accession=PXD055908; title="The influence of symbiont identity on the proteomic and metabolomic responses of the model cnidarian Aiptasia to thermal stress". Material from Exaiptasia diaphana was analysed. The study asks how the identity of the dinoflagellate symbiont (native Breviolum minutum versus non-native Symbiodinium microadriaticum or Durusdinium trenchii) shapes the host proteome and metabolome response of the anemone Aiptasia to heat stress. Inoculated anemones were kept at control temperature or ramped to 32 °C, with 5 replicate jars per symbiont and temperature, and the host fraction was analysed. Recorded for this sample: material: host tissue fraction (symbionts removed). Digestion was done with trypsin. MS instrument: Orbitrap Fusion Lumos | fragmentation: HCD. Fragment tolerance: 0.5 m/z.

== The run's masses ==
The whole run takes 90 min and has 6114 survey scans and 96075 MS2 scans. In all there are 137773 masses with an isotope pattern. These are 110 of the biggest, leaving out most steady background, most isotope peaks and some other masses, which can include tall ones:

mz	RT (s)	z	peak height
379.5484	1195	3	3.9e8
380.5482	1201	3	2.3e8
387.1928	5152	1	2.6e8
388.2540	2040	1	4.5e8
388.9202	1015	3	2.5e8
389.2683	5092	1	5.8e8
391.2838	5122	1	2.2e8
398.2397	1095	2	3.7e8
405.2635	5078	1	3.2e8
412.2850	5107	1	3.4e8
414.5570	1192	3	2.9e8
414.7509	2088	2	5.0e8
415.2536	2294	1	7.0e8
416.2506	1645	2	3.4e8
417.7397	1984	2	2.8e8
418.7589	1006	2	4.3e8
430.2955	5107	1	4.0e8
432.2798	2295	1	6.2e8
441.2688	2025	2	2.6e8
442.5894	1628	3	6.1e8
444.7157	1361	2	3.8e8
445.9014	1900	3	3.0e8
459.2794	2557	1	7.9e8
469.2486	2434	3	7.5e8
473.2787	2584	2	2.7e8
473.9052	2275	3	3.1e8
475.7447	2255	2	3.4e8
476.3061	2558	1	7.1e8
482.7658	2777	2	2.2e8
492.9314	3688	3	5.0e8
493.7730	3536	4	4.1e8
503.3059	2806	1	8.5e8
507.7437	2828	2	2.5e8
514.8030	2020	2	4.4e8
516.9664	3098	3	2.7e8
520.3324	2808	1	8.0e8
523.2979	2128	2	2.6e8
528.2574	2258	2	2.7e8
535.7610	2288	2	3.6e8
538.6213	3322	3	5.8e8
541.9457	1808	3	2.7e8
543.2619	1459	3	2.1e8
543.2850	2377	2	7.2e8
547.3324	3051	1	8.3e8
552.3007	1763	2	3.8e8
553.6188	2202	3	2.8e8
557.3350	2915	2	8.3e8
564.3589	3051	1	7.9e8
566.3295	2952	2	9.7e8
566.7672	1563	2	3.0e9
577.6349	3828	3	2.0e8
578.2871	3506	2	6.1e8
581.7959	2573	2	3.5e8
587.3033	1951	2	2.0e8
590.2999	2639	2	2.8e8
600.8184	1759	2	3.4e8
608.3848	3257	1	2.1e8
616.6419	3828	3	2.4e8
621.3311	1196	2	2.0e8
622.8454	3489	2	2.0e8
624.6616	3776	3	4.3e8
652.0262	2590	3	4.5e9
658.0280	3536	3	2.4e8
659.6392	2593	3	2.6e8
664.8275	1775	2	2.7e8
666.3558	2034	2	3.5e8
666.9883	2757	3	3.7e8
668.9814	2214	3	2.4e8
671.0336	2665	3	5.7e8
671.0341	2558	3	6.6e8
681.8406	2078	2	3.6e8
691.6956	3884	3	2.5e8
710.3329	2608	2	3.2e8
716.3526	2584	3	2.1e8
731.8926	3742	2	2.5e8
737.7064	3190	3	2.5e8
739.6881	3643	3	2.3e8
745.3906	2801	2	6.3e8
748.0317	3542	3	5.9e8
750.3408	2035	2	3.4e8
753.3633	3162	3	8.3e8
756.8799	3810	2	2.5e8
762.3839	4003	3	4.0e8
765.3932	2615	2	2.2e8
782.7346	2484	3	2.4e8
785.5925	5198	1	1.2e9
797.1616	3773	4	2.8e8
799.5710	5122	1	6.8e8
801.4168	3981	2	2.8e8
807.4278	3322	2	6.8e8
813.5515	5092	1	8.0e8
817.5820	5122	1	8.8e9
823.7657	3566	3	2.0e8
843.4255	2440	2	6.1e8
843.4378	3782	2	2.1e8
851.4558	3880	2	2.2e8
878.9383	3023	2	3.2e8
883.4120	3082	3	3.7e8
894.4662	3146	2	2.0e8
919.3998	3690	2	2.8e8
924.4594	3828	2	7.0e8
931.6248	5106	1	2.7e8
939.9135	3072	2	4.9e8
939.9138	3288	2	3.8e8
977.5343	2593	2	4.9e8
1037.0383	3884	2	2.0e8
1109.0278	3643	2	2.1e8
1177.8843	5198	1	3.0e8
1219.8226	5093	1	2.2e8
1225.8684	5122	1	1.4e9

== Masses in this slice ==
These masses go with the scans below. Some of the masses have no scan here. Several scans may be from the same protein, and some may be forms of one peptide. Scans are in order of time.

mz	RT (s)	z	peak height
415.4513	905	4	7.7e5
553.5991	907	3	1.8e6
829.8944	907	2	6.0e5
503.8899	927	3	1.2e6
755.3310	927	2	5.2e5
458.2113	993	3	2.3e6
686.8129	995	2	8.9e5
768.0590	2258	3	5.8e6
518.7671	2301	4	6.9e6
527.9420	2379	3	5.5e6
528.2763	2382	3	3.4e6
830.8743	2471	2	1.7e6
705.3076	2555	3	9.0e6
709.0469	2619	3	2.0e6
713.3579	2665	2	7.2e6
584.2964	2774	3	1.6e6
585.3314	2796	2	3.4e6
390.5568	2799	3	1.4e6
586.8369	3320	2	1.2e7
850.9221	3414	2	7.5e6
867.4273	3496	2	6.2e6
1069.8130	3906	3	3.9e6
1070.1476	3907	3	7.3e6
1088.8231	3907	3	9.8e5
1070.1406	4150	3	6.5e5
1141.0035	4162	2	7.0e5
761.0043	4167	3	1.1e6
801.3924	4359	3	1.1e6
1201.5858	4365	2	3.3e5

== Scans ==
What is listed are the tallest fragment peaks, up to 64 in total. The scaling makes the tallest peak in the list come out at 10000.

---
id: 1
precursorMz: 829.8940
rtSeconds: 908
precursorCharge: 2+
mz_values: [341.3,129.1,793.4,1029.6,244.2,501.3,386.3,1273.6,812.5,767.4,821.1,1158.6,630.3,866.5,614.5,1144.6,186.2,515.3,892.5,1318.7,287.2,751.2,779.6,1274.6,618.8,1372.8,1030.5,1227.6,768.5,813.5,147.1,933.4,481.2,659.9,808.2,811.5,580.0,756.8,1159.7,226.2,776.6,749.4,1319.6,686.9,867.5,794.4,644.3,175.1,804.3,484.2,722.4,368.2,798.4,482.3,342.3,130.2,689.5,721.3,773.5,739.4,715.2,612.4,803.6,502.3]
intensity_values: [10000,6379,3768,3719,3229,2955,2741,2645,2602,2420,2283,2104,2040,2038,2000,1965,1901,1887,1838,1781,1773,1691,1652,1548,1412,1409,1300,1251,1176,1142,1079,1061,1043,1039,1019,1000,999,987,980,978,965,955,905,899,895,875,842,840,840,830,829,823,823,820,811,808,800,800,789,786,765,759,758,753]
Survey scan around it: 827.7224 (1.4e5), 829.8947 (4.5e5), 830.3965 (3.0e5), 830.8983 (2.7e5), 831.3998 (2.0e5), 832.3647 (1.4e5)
Top candidate: TGKVEDHVYEC[Carbamidomethyl]PPK [0.99]
Protein: Uncharacterized protein (A0A913YS67)
Fragment ions:
341.3 → y3
129.1 → y1-H2O
793.4 → y6
1029.6 → y8
244.2 → y2
501.3 → y4
386.3 → b4
1273.6 → y10
767.4 → b7
821.1 → p-H2O(2+)
1158.6 → b10
630.3 → y5 or b6
866.5 → b8
1144.6 → y9
515.3 → b5
892.5 → y7
1318.7 → b11
287.2 → b3
751.2 → y12(2+)
779.6 → y13(2+)
1274.6 → y10 13C
1372.8 → y11
1030.5 → y8 13C
768.5 → b7 13C
147.1 → y1
659.9 → b11(2+)
580.0 → b10(2+)
1159.7 → b10 13C
226.2 → y2-H2O
749.4 → b7-H2O
1319.6 → b11 13C
686.9 → y11(2+)
867.5 → b8 13C
794.4 → y6 13C
368.2 → b4-H2O
739.4 → a7
502.3 → y4 13C

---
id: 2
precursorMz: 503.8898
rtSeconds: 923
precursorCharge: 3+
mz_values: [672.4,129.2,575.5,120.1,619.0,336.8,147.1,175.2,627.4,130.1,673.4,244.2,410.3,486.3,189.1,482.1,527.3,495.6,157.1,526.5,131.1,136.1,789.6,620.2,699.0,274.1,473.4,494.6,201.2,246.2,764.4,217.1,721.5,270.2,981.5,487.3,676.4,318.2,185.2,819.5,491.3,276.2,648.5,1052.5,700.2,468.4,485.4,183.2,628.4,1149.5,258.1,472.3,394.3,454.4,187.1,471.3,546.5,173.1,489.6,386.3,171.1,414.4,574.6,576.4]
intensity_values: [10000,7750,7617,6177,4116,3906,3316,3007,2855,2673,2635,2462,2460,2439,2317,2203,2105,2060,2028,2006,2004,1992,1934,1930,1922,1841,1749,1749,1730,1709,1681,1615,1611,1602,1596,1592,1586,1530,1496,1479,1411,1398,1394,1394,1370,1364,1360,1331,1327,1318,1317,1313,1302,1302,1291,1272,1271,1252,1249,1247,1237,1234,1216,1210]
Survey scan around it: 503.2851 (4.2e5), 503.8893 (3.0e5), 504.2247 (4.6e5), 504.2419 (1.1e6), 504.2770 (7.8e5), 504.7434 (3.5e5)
Top candidate: IC[Carbamidomethyl]SPAGC[Carbamidomethyl]HTTYSR [0.99]
Protein: Uncharacterized protein (A0A913YS67)
Fragment ions:
575.5 → y10(2+)
619.0 → y11(2+)
175.2 → y1
627.4 → y5
244.2 → y2-H2O
157.1 → y1-H2O
526.5 → y4
136.1 → imm. Y
699.0 → y12(2+)
274.1 → b2
246.2 → a2
764.4 → y6
981.5 → y8
491.3 → y8(2+)
1052.5 → y9
628.4 → y5 13C
1149.5 → y10

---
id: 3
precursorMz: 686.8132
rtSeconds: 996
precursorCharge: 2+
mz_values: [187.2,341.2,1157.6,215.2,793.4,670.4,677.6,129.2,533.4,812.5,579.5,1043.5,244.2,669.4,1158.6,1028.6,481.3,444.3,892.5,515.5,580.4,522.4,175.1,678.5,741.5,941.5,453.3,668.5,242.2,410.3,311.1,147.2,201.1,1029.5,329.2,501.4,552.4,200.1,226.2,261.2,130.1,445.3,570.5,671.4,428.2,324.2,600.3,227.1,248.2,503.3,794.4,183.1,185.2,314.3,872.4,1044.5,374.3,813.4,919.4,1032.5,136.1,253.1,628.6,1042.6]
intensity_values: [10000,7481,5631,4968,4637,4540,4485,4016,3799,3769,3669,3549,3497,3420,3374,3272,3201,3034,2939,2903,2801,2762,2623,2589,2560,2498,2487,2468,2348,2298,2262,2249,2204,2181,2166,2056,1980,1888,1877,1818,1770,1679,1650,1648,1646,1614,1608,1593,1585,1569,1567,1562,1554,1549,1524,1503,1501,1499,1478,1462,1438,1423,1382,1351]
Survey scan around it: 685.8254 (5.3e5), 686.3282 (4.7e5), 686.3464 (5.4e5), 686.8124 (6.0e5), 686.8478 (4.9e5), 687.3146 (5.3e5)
Relative to scan 1, the neutral mass is about 286.16 Da lighter. The peaks in common include scan 1's y1, y2, y3, y4, y6, y7 and y8. Moved by the same mass: scan 1's b7 to 481.3 (b4 here), b10 to 872.4 (b7 here), b11 to 1032.5 (b8 here).
Top candidate: VEDHVYEC[Carbamidomethyl]PPK [0.90] / VDEHVYEC[Carbamidomethyl]PPK [0.05]
These differ by one swap of neighbours.
Protein: Uncharacterized protein (A0A913YS67)
Fragment ions (best match):
341.2 → y3
793.4 → y6
677.6 → p-H2O(2+)
129.2 → y1-H2O
244.2 → y2
481.3 → b4
892.5 → y7
515.5 → y8(2+)
453.3 → a4
147.2 → y1
201.1 → a2
1029.5 → y8
501.4 → y4
552.4 → a5
226.2 → y2-H2O
324.2 → y3-NH3
794.4 → y6 13C
872.4 → b7
1032.5 → b8
136.1 → imm. Y

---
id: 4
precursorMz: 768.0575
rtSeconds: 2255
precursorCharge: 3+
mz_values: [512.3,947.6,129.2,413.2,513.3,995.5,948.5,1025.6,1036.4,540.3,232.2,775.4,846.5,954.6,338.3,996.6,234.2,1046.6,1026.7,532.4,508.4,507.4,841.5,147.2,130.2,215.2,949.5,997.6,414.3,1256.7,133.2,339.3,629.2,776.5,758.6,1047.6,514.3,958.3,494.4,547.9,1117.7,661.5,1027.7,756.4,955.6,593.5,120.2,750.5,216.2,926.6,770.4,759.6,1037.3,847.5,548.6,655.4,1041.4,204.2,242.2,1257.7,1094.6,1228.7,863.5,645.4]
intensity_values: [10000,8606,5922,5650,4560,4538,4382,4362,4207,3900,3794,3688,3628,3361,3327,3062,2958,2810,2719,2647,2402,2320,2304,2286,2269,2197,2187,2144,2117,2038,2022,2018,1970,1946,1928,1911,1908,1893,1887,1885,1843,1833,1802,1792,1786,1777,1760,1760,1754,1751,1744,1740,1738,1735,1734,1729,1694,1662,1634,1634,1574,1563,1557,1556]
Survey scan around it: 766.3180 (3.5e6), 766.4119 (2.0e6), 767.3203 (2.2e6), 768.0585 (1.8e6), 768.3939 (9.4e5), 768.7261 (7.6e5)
Top candidate: AC[Carbamidomethyl]GVTRPVIAC[Carbamidomethyl]AVTANEGSQLK [0.99]
Protein: Ribosomal protein eL8/eL30/eS12/Gadd45 domain-containing protein (A0A913XD96)
Fragment ions:
947.6 → y9
129.2 → y1-H2O
948.5 → y9 13C
1025.6 → b10
1036.4 → y20(2+)
232.2 → b2
775.4 → y7
846.5 → y8
954.6 → b9
1046.6 → y10
1026.7 → b10 13C
532.4 → y5
841.5 → b8
147.2 → y1
1256.7 → b12
629.2 → b12(2+)
776.5 → y7 13C
1047.6 → y10 13C
958.3 → y18(2+) or b19(2+)
1117.7 → y11
661.5 → y6
955.6 → b9 13C
593.5 → b11(2+)
926.6 → a9
847.5 → y8 13C
204.2 → a2
242.2 → y2-H2O
1257.7 → b12 13C
645.4 → b6

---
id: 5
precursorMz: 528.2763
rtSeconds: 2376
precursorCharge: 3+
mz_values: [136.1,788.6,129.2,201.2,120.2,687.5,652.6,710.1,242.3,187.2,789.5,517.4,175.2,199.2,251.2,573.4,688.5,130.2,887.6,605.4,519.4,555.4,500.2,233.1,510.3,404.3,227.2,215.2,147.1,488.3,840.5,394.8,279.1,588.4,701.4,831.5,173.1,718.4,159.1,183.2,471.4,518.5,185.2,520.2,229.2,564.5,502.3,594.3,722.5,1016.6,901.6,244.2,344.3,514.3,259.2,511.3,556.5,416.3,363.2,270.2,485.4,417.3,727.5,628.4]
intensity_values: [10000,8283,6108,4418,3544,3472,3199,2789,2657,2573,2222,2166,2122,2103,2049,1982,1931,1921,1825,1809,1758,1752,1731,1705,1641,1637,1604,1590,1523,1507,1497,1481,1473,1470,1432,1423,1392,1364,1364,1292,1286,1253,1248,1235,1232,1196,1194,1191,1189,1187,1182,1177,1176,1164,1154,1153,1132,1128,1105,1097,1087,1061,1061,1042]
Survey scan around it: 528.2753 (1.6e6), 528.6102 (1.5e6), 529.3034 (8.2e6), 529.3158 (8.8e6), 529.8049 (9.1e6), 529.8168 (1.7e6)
Top candidate: YDGTEEVTGIITKR isolated at M+1 [0.99]
Protein: Uncharacterized protein (A0A913YS67)
Fragment ions:
136.1 → imm. Y
788.6 → y7
687.5 → y6
652.6 → y12(2+)
710.1 → y13(2+)
789.5 → y7 13C
517.4 → y4
175.2 → y1
251.2 → a2
573.4 → y10(2+)
688.5 → y6 13C
887.6 → y8
404.3 → y3
394.8 → y7(2+)
279.1 → b2
1016.6 → y9
344.3 → y6(2+)
259.2 → y4(2+)

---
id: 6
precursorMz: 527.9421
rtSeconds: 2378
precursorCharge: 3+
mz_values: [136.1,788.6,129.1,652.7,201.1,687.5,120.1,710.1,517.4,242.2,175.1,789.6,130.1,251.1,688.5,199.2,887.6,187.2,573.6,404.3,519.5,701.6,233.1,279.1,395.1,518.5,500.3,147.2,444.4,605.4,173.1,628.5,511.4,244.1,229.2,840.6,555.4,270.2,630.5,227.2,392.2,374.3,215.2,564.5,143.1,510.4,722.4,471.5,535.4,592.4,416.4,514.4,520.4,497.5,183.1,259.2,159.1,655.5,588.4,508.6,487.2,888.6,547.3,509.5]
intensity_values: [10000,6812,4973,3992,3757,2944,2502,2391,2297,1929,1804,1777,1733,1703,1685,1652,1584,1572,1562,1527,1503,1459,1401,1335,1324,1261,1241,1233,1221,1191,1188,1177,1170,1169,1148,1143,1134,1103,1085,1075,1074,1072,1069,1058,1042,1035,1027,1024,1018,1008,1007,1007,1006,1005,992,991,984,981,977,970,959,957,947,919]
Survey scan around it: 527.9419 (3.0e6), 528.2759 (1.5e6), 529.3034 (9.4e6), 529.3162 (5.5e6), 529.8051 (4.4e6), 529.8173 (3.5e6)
Top candidate: YDGTEEVTGIITKR [0.99]
Protein: Uncharacterized protein (A0A913YS67)
Fragment ions:
136.1 → imm. Y
788.6 → y7
652.7 → y12(2+)
687.5 → y6
710.1 → y13(2+)
517.4 → y4
175.1 → y1
789.6 → y7 13C
251.1 → a2
688.5 → y6 13C
887.6 → y8
573.6 → y10(2+)
404.3 → y3
279.1 → b2
444.4 → y8(2+)
630.5 → y5
888.6 → y8 13C

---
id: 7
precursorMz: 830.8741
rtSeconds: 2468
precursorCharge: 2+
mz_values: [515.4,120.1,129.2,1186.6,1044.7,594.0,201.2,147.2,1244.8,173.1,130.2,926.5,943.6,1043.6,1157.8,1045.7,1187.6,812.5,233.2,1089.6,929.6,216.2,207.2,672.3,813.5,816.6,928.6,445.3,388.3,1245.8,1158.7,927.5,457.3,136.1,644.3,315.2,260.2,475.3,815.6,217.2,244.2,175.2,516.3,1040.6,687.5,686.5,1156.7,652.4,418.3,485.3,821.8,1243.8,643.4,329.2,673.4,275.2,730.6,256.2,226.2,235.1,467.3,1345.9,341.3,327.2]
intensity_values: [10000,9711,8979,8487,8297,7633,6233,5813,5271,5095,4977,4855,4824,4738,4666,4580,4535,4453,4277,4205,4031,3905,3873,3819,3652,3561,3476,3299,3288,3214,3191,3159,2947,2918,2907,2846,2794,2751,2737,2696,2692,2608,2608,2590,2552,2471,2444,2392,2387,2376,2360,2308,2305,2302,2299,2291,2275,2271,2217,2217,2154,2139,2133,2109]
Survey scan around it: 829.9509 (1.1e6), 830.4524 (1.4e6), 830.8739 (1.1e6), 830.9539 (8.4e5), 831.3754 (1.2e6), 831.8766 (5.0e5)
Top candidate: [Gln->pyro-Glu]-QEFSPYNC[Carbamidomethyl]HPSALK [0.99]
Protein: DUF885 domain-containing protein (A0A913Y5F9)
Fragment ions:
515.4 → y5
120.1 → imm. F
129.2 → y1-H2O
1186.6 → y10
594.0 → y10(2+)
147.2 → y1
926.5 → y8
1187.6 → y10 13C
812.5 → y7
1089.6 → y9
388.3 → b3
927.5 → y8 13C
457.3 → b4-H2O
136.1 → imm. Y
260.2 → y2
475.3 → b4
516.3 → y5 13C
652.4 → y6
418.3 → y4
821.8 → p-H2O(2+)

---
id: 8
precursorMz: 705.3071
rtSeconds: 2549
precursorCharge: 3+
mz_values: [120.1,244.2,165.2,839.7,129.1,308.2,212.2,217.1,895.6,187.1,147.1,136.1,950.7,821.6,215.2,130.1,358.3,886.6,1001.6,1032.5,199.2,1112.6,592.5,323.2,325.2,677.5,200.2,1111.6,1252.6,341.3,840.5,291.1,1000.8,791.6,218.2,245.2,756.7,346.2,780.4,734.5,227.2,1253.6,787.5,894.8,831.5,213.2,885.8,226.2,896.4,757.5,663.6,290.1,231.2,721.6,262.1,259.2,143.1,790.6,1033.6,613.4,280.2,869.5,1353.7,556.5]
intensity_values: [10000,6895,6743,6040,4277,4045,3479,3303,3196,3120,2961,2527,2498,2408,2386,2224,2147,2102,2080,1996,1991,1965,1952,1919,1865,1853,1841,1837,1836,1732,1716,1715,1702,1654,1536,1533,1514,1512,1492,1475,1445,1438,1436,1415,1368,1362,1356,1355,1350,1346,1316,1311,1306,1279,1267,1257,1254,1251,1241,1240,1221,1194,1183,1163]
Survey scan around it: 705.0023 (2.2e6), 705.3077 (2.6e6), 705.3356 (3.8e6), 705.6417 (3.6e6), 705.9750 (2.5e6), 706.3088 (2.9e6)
Top candidate: FC[Carbamidomethyl]EPNLTGYHDC[Carbamidomethyl]VYNPK [0.99]
Protein: Uncharacterized protein (A0A913YS67)
Fragment ions:
120.1 → imm. F
244.2 → y2
839.7 → y14(2+)
129.1 → y1-H2O
308.2 → b2
895.6 → y7
147.1 → y1
136.1 → imm. Y
358.3 → y3
1032.5 → y8
677.5 → y11(2+)
1252.6 → y10
341.3 → y3-NH3
780.4 → y6
227.2 → y2-NH3
1253.6 → y10 13C
226.2 → y2-H2O
896.4 → y7 13C
290.1 → b2-H2O
1033.6 → y8 13C
280.2 → a2
1353.7 → y11

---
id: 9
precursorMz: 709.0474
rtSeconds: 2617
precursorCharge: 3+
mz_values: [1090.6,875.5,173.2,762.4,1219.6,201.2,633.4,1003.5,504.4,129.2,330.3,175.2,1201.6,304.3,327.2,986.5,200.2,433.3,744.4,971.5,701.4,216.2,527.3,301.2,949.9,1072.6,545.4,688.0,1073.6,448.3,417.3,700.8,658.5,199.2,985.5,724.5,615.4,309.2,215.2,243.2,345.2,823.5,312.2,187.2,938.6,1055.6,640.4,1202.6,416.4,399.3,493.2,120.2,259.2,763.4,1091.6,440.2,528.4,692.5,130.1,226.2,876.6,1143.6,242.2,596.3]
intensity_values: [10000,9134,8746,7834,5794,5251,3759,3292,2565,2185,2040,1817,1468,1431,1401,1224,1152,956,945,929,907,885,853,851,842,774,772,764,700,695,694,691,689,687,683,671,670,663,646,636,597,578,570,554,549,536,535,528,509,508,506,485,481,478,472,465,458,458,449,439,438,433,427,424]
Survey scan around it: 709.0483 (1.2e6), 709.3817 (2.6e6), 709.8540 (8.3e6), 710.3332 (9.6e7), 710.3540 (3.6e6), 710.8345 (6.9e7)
Top candidate: no peptide assigned

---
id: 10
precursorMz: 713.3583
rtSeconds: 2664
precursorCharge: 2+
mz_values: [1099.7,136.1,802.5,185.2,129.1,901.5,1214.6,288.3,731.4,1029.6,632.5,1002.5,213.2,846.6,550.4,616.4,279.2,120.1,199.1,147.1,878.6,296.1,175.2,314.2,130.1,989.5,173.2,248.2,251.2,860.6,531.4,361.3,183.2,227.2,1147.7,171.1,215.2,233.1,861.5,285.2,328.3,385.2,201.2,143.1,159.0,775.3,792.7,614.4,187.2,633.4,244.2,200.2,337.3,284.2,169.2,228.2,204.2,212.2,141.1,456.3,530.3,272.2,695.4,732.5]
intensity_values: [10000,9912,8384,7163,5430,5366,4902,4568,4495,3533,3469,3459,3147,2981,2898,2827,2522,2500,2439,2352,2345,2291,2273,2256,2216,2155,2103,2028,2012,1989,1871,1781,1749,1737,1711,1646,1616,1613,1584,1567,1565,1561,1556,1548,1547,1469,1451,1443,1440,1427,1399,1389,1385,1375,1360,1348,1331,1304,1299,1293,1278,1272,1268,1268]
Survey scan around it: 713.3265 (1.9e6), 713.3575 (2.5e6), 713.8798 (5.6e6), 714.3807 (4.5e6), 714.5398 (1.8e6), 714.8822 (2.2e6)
Relative to scan 6, this peptide measures about 156.10 Da lighter. Shared peaks include that scan's b2. Shifted by that mass: scan 6's y3 to 248.2 (y2 here), y4 to 361.3 (y3 here), y6 to 531.4 (y5 here), y7 to 632.5 (y6 here), y8 to 731.4 (y7 here).
Top candidate: YDGTEEVTGIITK [0.99]
Protein: Uncharacterized protein (A0A913YS67)
Fragment ions:
129.1 → y1-H2O
731.4 → y7
632.5 → y6
279.2 → b2
147.1 → y1
989.5 → y9
248.2 → y2
251.2 → a2
860.6 → y8
531.4 → y5
361.3 → y3
1147.7 → y11
614.4 → y6-H2O
633.4 → y6 13C
456.3 → y4-H2O
695.4 → b6
732.5 → y7 13C

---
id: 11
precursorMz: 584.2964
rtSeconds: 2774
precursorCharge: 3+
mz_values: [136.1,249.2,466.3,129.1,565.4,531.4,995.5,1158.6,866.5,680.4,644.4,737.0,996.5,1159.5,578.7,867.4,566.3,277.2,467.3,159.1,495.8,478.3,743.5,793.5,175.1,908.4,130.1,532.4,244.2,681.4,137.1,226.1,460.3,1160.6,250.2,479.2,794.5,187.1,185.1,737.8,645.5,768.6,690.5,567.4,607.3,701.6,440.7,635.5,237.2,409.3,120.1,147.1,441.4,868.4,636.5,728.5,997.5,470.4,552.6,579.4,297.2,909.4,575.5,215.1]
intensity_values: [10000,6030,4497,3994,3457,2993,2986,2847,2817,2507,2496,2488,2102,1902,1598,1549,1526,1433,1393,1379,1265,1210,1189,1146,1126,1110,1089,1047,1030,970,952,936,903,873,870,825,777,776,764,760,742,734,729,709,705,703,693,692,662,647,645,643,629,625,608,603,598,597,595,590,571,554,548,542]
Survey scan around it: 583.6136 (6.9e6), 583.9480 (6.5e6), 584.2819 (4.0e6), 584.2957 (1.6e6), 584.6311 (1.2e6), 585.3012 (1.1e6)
Top candidate: QSTYDLYHVIPSATR [0.99]
Protein: Uncharacterized protein (A0A913YS67)
Fragment ions:
136.1 → imm. Y
531.4 → y5
680.4 → a6
644.4 → y6
495.8 → b8-H2O(2+)
743.5 → y7
175.1 → y1
532.4 → y5 13C
645.5 → y6 13C
768.6 → y13(2+)
440.7 → y8(2+)

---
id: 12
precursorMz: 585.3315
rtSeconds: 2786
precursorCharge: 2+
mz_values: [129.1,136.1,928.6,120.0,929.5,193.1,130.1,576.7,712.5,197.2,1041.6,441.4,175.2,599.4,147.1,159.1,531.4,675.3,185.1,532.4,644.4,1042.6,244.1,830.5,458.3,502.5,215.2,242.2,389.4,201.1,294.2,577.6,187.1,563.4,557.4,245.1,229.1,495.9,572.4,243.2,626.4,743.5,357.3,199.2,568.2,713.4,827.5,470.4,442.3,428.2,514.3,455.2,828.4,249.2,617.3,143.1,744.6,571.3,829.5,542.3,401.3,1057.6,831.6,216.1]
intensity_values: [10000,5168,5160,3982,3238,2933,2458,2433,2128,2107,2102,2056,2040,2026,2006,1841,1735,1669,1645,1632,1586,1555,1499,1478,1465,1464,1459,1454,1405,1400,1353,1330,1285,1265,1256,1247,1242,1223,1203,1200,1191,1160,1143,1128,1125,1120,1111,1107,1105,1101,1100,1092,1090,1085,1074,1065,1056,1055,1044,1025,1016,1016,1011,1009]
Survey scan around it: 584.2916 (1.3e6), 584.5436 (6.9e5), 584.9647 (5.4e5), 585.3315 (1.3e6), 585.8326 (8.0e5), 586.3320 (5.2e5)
Top candidate: KITDIGTFFK [0.99]
Protein: Uncharacterized protein (A0A913YS67)
Fragment ions:
129.1 → y1-H2O
928.6 → y8
120.0 → imm. F
929.5 → y8 13C
712.5 → y6
1041.6 → y9
441.4 → y3 or b4-NH3
599.4 → y5
147.1 → y1
1042.6 → y9 13C
458.3 → b4
242.2 → b2
294.2 → y2
713.4 → y6 13C
827.5 → y7
542.3 → y4

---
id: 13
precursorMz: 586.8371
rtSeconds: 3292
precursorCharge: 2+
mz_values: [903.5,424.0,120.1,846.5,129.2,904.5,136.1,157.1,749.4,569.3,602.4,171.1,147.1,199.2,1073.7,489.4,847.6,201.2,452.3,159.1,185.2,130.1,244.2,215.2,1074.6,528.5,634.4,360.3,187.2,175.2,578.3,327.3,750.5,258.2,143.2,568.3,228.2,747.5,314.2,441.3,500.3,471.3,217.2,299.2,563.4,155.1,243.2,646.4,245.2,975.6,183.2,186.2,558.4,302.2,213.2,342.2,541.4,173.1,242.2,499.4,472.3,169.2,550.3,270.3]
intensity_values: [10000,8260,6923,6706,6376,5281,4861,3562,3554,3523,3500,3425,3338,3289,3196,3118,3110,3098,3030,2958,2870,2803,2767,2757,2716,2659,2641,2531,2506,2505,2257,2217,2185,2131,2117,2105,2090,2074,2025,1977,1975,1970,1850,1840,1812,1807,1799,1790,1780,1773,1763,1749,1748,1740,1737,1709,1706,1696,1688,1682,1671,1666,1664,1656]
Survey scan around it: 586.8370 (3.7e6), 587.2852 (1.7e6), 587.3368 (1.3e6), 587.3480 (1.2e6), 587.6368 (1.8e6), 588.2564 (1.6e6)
Top candidate: VGLGPFLENVK [0.99]
Protein: DUF885 domain-containing protein (A0A913Y5F9)
Fragment ions:
903.5 → y8
424.0 → y7(2+)
120.1 → imm. F
846.5 → y7
129.2 → a2
904.5 → y8 13C
157.1 → b2
749.4 → y6
602.4 → y5
147.1 → y1
1073.7 → y10
489.4 → y4
847.6 → y7 13C
452.3 → y8(2+)
1074.6 → y10 13C
360.3 → y3
327.3 → b4
750.5 → y6 13C
228.2 → y2-H2O
299.2 → a4
342.2 → y3-H2O
242.2 → a3
270.3 → b3

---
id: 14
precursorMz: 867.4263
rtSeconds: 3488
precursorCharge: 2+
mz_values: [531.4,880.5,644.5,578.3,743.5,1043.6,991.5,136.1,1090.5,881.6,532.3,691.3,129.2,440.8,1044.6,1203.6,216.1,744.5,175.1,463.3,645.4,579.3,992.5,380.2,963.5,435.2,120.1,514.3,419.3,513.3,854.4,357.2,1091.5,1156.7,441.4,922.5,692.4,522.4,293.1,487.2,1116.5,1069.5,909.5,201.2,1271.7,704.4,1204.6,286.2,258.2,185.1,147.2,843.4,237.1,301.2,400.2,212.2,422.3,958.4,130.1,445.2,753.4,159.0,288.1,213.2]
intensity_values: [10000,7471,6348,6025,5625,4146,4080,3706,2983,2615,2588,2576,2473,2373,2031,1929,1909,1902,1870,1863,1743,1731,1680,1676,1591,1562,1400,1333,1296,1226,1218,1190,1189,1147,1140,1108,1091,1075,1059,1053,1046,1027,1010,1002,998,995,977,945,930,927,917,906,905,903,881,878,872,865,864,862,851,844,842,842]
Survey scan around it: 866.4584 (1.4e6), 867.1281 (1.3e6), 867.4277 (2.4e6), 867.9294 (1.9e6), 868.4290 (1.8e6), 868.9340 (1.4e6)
Against scan 11, the neutral mass is about 17.03 Da lighter. Shared peaks include that scan's y1, y5, y6 and y7.
Top candidate: [Gln->pyro-Glu]-QSTYDLYHVIPSATR [0.99]
Protein: Uncharacterized protein (A0A913YS67)
Fragment ions:
531.4 → y5
880.5 → y8
644.5 → y6
578.3 → b5
743.5 → y7
1043.6 → y9
991.5 → b8
136.1 → imm. Y
1090.5 → b9
881.6 → y8 13C
532.3 → y5 13C
691.3 → b6
1044.6 → y9 13C
1203.6 → b10
744.5 → y7 13C
175.1 → y1
463.3 → b4
645.4 → y6 13C
579.3 → b5 13C
992.5 → b8 13C
963.5 → a8
435.2 → a4
514.3 → y5-NH3
513.3 → y5-H2O or y9-H2O(2+)
854.4 → b7
1091.5 → b9 13C
1156.7 → y10
692.4 → b6 13C
522.4 → y9(2+)
1271.7 → y11
1204.6 → b10 13C
258.2 → y2-H2O
445.2 → b4-H2O

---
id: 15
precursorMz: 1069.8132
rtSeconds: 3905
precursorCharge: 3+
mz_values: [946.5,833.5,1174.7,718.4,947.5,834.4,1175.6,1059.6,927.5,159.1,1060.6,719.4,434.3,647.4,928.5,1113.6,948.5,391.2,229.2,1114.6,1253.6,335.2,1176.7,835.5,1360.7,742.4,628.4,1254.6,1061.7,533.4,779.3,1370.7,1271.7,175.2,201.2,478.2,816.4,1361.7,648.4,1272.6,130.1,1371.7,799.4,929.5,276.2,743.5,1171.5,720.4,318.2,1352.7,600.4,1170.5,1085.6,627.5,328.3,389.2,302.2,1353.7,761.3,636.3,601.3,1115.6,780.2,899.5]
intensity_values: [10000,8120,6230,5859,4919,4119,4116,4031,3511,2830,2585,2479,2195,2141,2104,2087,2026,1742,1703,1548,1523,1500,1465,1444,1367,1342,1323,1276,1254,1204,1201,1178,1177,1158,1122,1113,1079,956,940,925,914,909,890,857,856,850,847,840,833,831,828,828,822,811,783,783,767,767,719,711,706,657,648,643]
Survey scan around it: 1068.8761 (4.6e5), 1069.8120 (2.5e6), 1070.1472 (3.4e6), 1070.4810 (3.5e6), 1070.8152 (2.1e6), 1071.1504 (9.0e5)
Top candidate: VEVYHNGQWGTVC[Carbamidomethyl]DDSWDIIDANVVC[Carbamidomethyl]R [0.99]
Protein: SRCR domain-containing protein (A0A913XNK8)
Fragment ions:
946.5 → y8
833.5 → y7
1174.7 → y10
718.4 → y6
947.5 → y8 13C
834.4 → y7 13C
1175.6 → y10 13C
1059.6 → y9
927.5 → b8
159.1 → imm. W
1060.6 → y9 13C
719.4 → y6 13C
434.3 → y3
647.4 → y5
1113.6 → b9
229.2 → b2
1114.6 → b9 13C
1253.6 → b11-H2O
335.2 → y2
1360.7 → y11
742.4 → b6
628.4 → b5
533.4 → y4
1370.7 → b12
1271.7 → b11
175.2 → y1
201.2 → a2
816.4 → y7-NH3
1361.7 → y11 13C
648.4 → y5 13C
1272.6 → b11 13C
1371.7 → b12 13C
799.4 → b7
318.2 → y2-NH3
1352.7 → b12-H2O
600.4 → a5
1170.5 → b10
1085.6 → a9
328.3 → b3
636.3 → b11(2+)
899.5 → a8

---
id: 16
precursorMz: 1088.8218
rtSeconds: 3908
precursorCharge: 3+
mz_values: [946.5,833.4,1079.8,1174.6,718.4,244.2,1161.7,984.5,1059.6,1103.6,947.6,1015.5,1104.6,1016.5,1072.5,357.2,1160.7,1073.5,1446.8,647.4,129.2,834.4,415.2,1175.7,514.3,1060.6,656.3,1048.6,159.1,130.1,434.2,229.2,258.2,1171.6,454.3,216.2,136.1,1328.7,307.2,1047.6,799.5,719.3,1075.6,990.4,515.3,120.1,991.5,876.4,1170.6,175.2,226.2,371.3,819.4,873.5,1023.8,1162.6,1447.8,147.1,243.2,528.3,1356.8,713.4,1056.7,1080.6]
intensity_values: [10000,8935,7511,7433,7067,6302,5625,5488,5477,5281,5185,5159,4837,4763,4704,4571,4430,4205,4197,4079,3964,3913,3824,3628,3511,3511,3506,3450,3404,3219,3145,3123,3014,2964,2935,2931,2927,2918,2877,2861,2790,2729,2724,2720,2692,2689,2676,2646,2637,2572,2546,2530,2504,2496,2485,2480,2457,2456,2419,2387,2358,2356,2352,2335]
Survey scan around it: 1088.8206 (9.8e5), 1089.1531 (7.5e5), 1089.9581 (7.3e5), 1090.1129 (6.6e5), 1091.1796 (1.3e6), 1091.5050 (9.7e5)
Against scan 15, this peptide measures about 57.03 Da heavier. Shared peaks include scan 15's y1, y3, y5, y6, y7, y8, y9 and y10. Shifted by that mass: scan 15's b6 to 799.5, b8 to 984.5, b9 to 1170.6, b11 to 1328.7.
Top candidate: VEVYH[Carbamidomethyl]NGQWGTVC[Carbamidomethyl]DDSWDIIDANVVC[Carbamidomethyl]R [0.65]
Protein: SRCR domain-containing protein (A0A913XNK8), if the peptide is right
Fragment ions:
946.5 → y8
833.4 → y7
1174.6 → y10
718.4 → y6
984.5 → b8
1059.6 → y9
1103.6 → b18(2+)
947.6 → y8 13C
647.4 → y5
834.4 → y7 13C
1175.7 → y10 13C
1060.6 → y9 13C
159.1 → imm. W
434.2 → y3
229.2 → b2
136.1 → imm. Y
1328.7 → b11
799.5 → b6
719.3 → y6 13C
1170.6 → b9
175.2 → y1

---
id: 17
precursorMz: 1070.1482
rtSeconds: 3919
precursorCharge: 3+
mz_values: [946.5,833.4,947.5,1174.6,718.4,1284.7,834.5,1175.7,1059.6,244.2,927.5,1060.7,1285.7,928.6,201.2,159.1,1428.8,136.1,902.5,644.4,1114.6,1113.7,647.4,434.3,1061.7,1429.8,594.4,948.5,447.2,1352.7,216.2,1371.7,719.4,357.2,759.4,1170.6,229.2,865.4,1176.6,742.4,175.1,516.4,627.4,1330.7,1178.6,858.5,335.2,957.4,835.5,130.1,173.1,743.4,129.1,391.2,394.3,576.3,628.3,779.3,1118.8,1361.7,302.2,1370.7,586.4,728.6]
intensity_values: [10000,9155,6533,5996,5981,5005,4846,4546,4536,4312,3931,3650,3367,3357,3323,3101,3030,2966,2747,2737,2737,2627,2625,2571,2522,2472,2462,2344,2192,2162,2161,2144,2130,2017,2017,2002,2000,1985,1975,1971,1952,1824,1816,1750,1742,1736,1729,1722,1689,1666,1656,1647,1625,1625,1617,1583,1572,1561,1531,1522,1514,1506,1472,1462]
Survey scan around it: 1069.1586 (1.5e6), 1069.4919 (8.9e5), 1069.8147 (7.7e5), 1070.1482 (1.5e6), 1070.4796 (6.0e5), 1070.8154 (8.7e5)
Top candidate: VEVYHNGQWGTVC[Carbamidomethyl]DDSWDIIDANVVC[Carbamidomethyl]R isolated at M+1 [0.99]
Protein: SRCR domain-containing protein (A0A913XNK8)
Fragment ions:
946.5 → y8
833.4 → y7
947.5 → y8 13C
1174.6 → y10
718.4 → y6
834.5 → y7 13C
1175.7 → y10 13C
1059.6 → y9
927.5 → b8
1060.7 → y9 13C
201.2 → a2
159.1 → imm. W
136.1 → imm. Y
1113.7 → b9
647.4 → y5
434.3 → y3
1352.7 → b12-H2O
719.4 → y6 13C
1170.6 → b10
229.2 → b2
742.4 → b6
175.1 → y1
516.4 → y4-NH3
335.2 → y2
1370.7 → b12

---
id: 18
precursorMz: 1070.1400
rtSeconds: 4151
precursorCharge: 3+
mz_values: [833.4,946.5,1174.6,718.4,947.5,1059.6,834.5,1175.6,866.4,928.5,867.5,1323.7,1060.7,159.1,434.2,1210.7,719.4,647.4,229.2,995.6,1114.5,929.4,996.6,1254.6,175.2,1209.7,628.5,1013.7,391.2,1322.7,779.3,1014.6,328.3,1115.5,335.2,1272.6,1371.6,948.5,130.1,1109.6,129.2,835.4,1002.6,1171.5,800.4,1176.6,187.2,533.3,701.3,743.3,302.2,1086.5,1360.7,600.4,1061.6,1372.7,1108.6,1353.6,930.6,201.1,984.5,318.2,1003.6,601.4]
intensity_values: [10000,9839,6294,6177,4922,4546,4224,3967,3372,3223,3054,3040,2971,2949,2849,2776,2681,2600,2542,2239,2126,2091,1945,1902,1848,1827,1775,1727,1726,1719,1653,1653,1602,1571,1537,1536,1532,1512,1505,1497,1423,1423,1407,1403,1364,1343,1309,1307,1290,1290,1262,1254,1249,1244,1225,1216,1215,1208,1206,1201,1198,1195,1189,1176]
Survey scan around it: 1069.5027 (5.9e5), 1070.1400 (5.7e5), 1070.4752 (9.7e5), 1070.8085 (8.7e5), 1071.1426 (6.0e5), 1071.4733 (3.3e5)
Against scan 15, this peptide measures about 0.98 Da heavier. Recurring here: that scan's y4, y5, y6, y7, y8, y9, y10 and y11.
Top candidate: VEVYHN[Deamidated]GQWGTVC[Carbamidomethyl]DDSWDIIDANVVC[Carbamidomethyl]R [0.95]
Protein: SRCR domain-containing protein (A0A913XNK8)
Fragment ions:
833.4 → y7
946.5 → y8
1174.6 → y10
718.4 → y6
947.5 → y8 13C
1059.6 → y9
834.5 → y7 13C
1175.6 → y10 13C
928.5 → b8
1060.7 → y9 13C
159.1 → imm. W
434.2 → y3
719.4 → y6 13C
647.4 → y5
229.2 → b2
1114.5 → b9
929.4 → b8 13C
1254.6 → b11-H2O
175.2 → y1
328.3 → b3
1115.5 → b9 13C
335.2 → y2
1272.6 → b11
1371.6 → b12
1171.5 → b10
800.4 → b7
533.3 → y4
743.3 → b6
1086.5 → a9
1360.7 → y11
1372.7 → b12 13C
1353.6 → b12-H2O
201.1 → a2
318.2 → y2-NH3

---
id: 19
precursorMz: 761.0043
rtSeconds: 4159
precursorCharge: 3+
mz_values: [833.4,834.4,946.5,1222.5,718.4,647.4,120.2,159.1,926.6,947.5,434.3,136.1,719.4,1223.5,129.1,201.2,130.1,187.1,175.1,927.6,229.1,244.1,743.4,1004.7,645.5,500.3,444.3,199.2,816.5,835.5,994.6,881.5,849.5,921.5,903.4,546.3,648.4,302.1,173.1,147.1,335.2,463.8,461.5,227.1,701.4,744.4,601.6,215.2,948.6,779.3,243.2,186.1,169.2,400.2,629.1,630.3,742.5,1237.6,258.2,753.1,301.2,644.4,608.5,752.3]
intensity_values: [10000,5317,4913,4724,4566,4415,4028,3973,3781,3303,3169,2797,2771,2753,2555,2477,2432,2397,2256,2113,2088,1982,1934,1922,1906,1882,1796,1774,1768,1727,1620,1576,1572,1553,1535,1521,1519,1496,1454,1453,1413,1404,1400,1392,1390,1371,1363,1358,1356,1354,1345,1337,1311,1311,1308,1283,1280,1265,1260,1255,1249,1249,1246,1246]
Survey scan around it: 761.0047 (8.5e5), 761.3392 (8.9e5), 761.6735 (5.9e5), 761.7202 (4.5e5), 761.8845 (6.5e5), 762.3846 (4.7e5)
Relative to scan 15, the neutral mass is about 926.43 Da lighter. The peaks in common include scan 15's y1, y2, y3, y5, y6, y7 and y8. Shifted by that mass: scan 15's b10 to 244.1 (b2 here), b12 to 444.3 (b4 here).
Top candidate: WGTVC[Carbamidomethyl]DDSWDIIDANVVC[Carbamidomethyl]R [0.99]
Protein: SRCR domain-containing protein (A0A913XNK8)
Fragment ions:
833.4 → y7
946.5 → y8
1222.5 → b10
718.4 → y6
647.4 → y5
159.1 → imm. W
947.5 → y8 13C
434.3 → y3
1223.5 → b10 13C
175.1 → y1
244.1 → b2
444.3 → b4
921.5 → b8
903.4 → b8-H2O
648.4 → y5 13C
335.2 → y2
701.4 → y6-NH3 or b6-H2O

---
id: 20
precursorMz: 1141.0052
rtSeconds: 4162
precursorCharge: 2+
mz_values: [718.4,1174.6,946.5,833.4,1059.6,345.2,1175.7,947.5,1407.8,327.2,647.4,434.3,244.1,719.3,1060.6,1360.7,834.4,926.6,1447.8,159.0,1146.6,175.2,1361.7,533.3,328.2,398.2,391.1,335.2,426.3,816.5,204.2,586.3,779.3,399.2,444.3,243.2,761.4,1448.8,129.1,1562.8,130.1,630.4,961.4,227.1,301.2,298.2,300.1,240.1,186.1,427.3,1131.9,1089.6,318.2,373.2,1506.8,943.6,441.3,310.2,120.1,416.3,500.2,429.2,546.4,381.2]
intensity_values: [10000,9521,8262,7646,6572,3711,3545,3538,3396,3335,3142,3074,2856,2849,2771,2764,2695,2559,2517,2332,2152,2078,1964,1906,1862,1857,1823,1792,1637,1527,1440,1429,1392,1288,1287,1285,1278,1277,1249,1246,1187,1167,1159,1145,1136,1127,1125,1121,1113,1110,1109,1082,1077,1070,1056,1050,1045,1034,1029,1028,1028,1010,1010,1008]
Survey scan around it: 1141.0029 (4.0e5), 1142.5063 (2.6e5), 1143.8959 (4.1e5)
Same neutral mass as scan 19, at another charge and at about the same time. Recurring here: that scan's b4, y1, y2, y3, y5, y6, y7 and y8.
Top candidate: WGTVC[Carbamidomethyl]DDSWDIIDANVVC[Carbamidomethyl]R [0.99]
Protein: SRCR domain-containing protein (A0A913XNK8)
Fragment ions:
718.4 → y6
1174.6 → y10
946.5 → y8
833.4 → y7
1059.6 → y9
345.2 → b3
1175.7 → y10 13C
947.5 → y8 13C
327.2 → b3-H2O
647.4 → y5
434.3 → y3
244.1 → b2
719.3 → b6
1060.6 → y9 13C
1360.7 → y11
834.4 → b7
1447.8 → y12
175.2 → y1
1361.7 → y11 13C
533.3 → y4
335.2 → y2
426.3 → b4-H2O
816.5 → y7-NH3 or b7-H2O
586.3 → b5-H2O
444.3 → b4
1448.8 → y12 13C
1562.8 → y13
630.4 → y5-NH3
227.1 → b2-NH3
1131.9 → p-H2O(2+)
318.2 → y2-NH3
416.3 → a4 or y3-H2O

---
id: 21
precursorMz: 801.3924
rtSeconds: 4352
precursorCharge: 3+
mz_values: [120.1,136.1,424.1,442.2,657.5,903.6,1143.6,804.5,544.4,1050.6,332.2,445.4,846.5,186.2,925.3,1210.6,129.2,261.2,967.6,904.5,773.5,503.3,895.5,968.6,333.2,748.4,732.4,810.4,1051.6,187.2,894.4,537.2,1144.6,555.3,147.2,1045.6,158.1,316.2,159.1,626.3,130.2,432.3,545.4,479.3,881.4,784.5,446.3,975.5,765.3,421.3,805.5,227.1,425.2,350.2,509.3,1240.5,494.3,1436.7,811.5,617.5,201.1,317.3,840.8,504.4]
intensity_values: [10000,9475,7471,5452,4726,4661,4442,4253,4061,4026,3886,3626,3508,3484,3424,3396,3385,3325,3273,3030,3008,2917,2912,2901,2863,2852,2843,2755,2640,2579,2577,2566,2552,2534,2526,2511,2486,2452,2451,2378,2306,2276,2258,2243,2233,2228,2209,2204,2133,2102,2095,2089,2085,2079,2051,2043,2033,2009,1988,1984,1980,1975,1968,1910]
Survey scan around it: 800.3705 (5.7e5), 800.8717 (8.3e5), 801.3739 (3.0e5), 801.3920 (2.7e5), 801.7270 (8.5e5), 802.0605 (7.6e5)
Top candidate: [Gln->pyro-Glu]-QDNTIAPHDPAYEYFIVLANK [0.99]
Protein: Uncharacterized protein (A0A913YS67)
Fragment ions:
120.1 → imm. F
136.1 → imm. Y
424.1 → b4-H2O
442.2 → b4
657.5 → y6
1143.6 → b11
804.5 → y7
544.4 → y5
332.2 → y3
445.4 → y4
129.2 → y1-H2O
261.2 → y2
967.6 → y8
1144.6 → b11 13C
555.3 → b5
147.2 → y1
626.3 → b6
975.5 → b9
805.5 → y7 13C
227.1 → b2
840.8 → y14(2+)

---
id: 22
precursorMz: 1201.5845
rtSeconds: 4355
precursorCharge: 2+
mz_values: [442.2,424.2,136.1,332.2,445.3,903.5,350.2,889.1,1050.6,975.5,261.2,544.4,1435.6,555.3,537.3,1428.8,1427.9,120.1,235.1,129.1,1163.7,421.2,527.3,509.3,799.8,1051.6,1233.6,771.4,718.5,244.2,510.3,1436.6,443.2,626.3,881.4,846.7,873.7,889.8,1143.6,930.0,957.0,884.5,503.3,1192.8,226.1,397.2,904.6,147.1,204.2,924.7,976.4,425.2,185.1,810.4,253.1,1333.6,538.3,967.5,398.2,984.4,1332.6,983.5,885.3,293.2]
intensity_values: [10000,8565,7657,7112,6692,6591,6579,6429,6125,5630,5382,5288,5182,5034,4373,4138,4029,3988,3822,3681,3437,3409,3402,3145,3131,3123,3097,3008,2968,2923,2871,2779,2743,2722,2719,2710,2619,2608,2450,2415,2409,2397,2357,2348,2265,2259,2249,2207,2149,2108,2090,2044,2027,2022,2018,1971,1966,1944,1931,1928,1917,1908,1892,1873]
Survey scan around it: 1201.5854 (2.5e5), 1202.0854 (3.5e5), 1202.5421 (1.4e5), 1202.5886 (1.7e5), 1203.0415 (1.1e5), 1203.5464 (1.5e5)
The same neutral mass as scan 21, in a different charge state and at about the same time. Shared peaks include that scan's b9, b11, y1, y2, y3, y4, y5 and y8.
Top candidate: [Gln->pyro-Glu]-QDNTIAPHDPAYEYFIVLANK [0.99]
Protein: Uncharacterized protein (A0A913YS67)
Fragment ions:
442.2 → b4
424.2 → b4-H2O
136.1 → imm. Y
332.2 → y3
445.3 → y4
889.1 → y15(2+)
975.5 → b9
261.2 → y2
544.4 → y5
1435.6 → b13
555.3 → b5
537.3 → b5-H2O
1428.8 → y12 13C
1427.9 → y12
120.1 → imm. F
129.1 → y1-H2O
527.3 → a5 or y5-NH3
718.5 → b13(2+)
244.2 → y2-NH3
1436.6 → b13 13C
443.2 → b4 13C
626.3 → b6
1143.6 → b11
930.0 → b16(2+)
1192.8 → p-H2O(2+)
147.1 → y1
924.7 → y16(2+)
976.4 → b9 13C
967.5 → y8

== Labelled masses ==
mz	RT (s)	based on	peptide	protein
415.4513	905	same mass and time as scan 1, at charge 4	TGKVEDHVYEC[Carbamidomethyl]PPK	Uncharacterized protein (A0A913YS67)
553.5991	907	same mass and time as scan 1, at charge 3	TGKVEDHVYEC[Carbamidomethyl]PPK	Uncharacterized protein (A0A913YS67)
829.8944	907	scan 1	TGKVEDHVYEC[Carbamidomethyl]PPK	Uncharacterized protein (A0A913YS67)
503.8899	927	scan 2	IC[Carbamidomethyl]SPAGC[Carbamidomethyl]HTTYSR	Uncharacterized protein (A0A913YS67)
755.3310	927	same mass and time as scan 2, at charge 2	IC[Carbamidomethyl]SPAGC[Carbamidomethyl]HTTYSR	Uncharacterized protein (A0A913YS67)
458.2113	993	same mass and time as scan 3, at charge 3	VEDHVYEC[Carbamidomethyl]PPK	Uncharacterized protein (A0A913YS67)
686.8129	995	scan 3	VEDHVYEC[Carbamidomethyl]PPK	Uncharacterized protein (A0A913YS67)
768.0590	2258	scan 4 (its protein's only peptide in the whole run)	AC[Carbamidomethyl]GVTRPVIAC[Carbamidomethyl]AVTANEGSQLK	Ribosomal protein eL8/eL30/eS12/Gadd45 domain-containing protein (A0A913XD96) (rests on one peptide)
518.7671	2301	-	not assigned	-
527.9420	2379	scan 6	YDGTEEVTGIITKR	Uncharacterized protein (A0A913YS67)
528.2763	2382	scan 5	YDGTEEVTGIITKR isolated at M+1	Uncharacterized protein (A0A913YS67)
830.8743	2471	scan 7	[Gln->pyro-Glu]-QEFSPYNC[Carbamidomethyl]HPSALK	DUF885 domain-containing protein (A0A913Y5F9)
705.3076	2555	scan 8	FC[Carbamidomethyl]EPNLTGYHDC[Carbamidomethyl]VYNPK	Uncharacterized protein (A0A913YS67)
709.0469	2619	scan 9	not assigned	-
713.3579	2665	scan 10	YDGTEEVTGIITK	Uncharacterized protein (A0A913YS67)
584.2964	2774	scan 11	QSTYDLYHVIPSATR	Uncharacterized protein (A0A913YS67)
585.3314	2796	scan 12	KITDIGTFFK	Uncharacterized protein (A0A913YS67)
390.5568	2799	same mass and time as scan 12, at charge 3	KITDIGTFFK	Uncharacterized protein (A0A913YS67)
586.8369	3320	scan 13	VGLGPFLENVK	DUF885 domain-containing protein (A0A913Y5F9)
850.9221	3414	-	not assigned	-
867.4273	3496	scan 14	[Gln->pyro-Glu]-QSTYDLYHVIPSATR	Uncharacterized protein (A0A913YS67)
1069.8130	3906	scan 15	VEVYHNGQWGTVC[Carbamidomethyl]DDSWDIIDANVVC[Carbamidomethyl]R	SRCR domain-containing protein (A0A913XNK8)
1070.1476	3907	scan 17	VEVYHNGQWGTVC[Carbamidomethyl]DDSWDIIDANVVC[Carbamidomethyl]R isolated at M+1	SRCR domain-containing protein (A0A913XNK8)
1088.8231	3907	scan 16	VEVYH[Carbamidomethyl]NGQWGTVC[Carbamidomethyl]DDSWDIIDANVVC[Carbamidomethyl]R (uncertain)	SRCR domain-containing protein (A0A913XNK8), if the peptide is right
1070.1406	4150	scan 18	VEVYHN[Deamidated]GQWGTVC[Carbamidomethyl]DDSWDIIDANVVC[Carbamidomethyl]R	SRCR domain-containing protein (A0A913XNK8)
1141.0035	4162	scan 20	WGTVC[Carbamidomethyl]DDSWDIIDANVVC[Carbamidomethyl]R	SRCR domain-containing protein (A0A913XNK8)
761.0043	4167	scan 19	WGTVC[Carbamidomethyl]DDSWDIIDANVVC[Carbamidomethyl]R	SRCR domain-containing protein (A0A913XNK8)
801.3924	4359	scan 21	[Gln->pyro-Glu]-QDNTIAPHDPAYEYFIVLANK	Uncharacterized protein (A0A913YS67)
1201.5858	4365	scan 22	[Gln->pyro-Glu]-QDNTIAPHDPAYEYFIVLANK	Uncharacterized protein (A0A913YS67)

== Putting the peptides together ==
- Scans 1, 2, 3, 5, 6, 8, 10, 11, 12, 14, 21 and 22: 9 peptides of Uncharacterized protein (A0A913YS67). These scans cover residues 29-59, 98-110, 124-159 and 171-194 of its 283 residues.
- Scans 7 and 13: 2 peptides of DUF885 domain-containing protein (A0A913Y5F9). These scans cover residues 84-94 and 118-131 of its 822 residues.
- Scans 15, 17, 18, 19 and 20: 2 peptides of SRCR domain-containing protein (A0A913XNK8). These scans cover residues 42-68 of its 143 residues. Scan 16 may belong here too.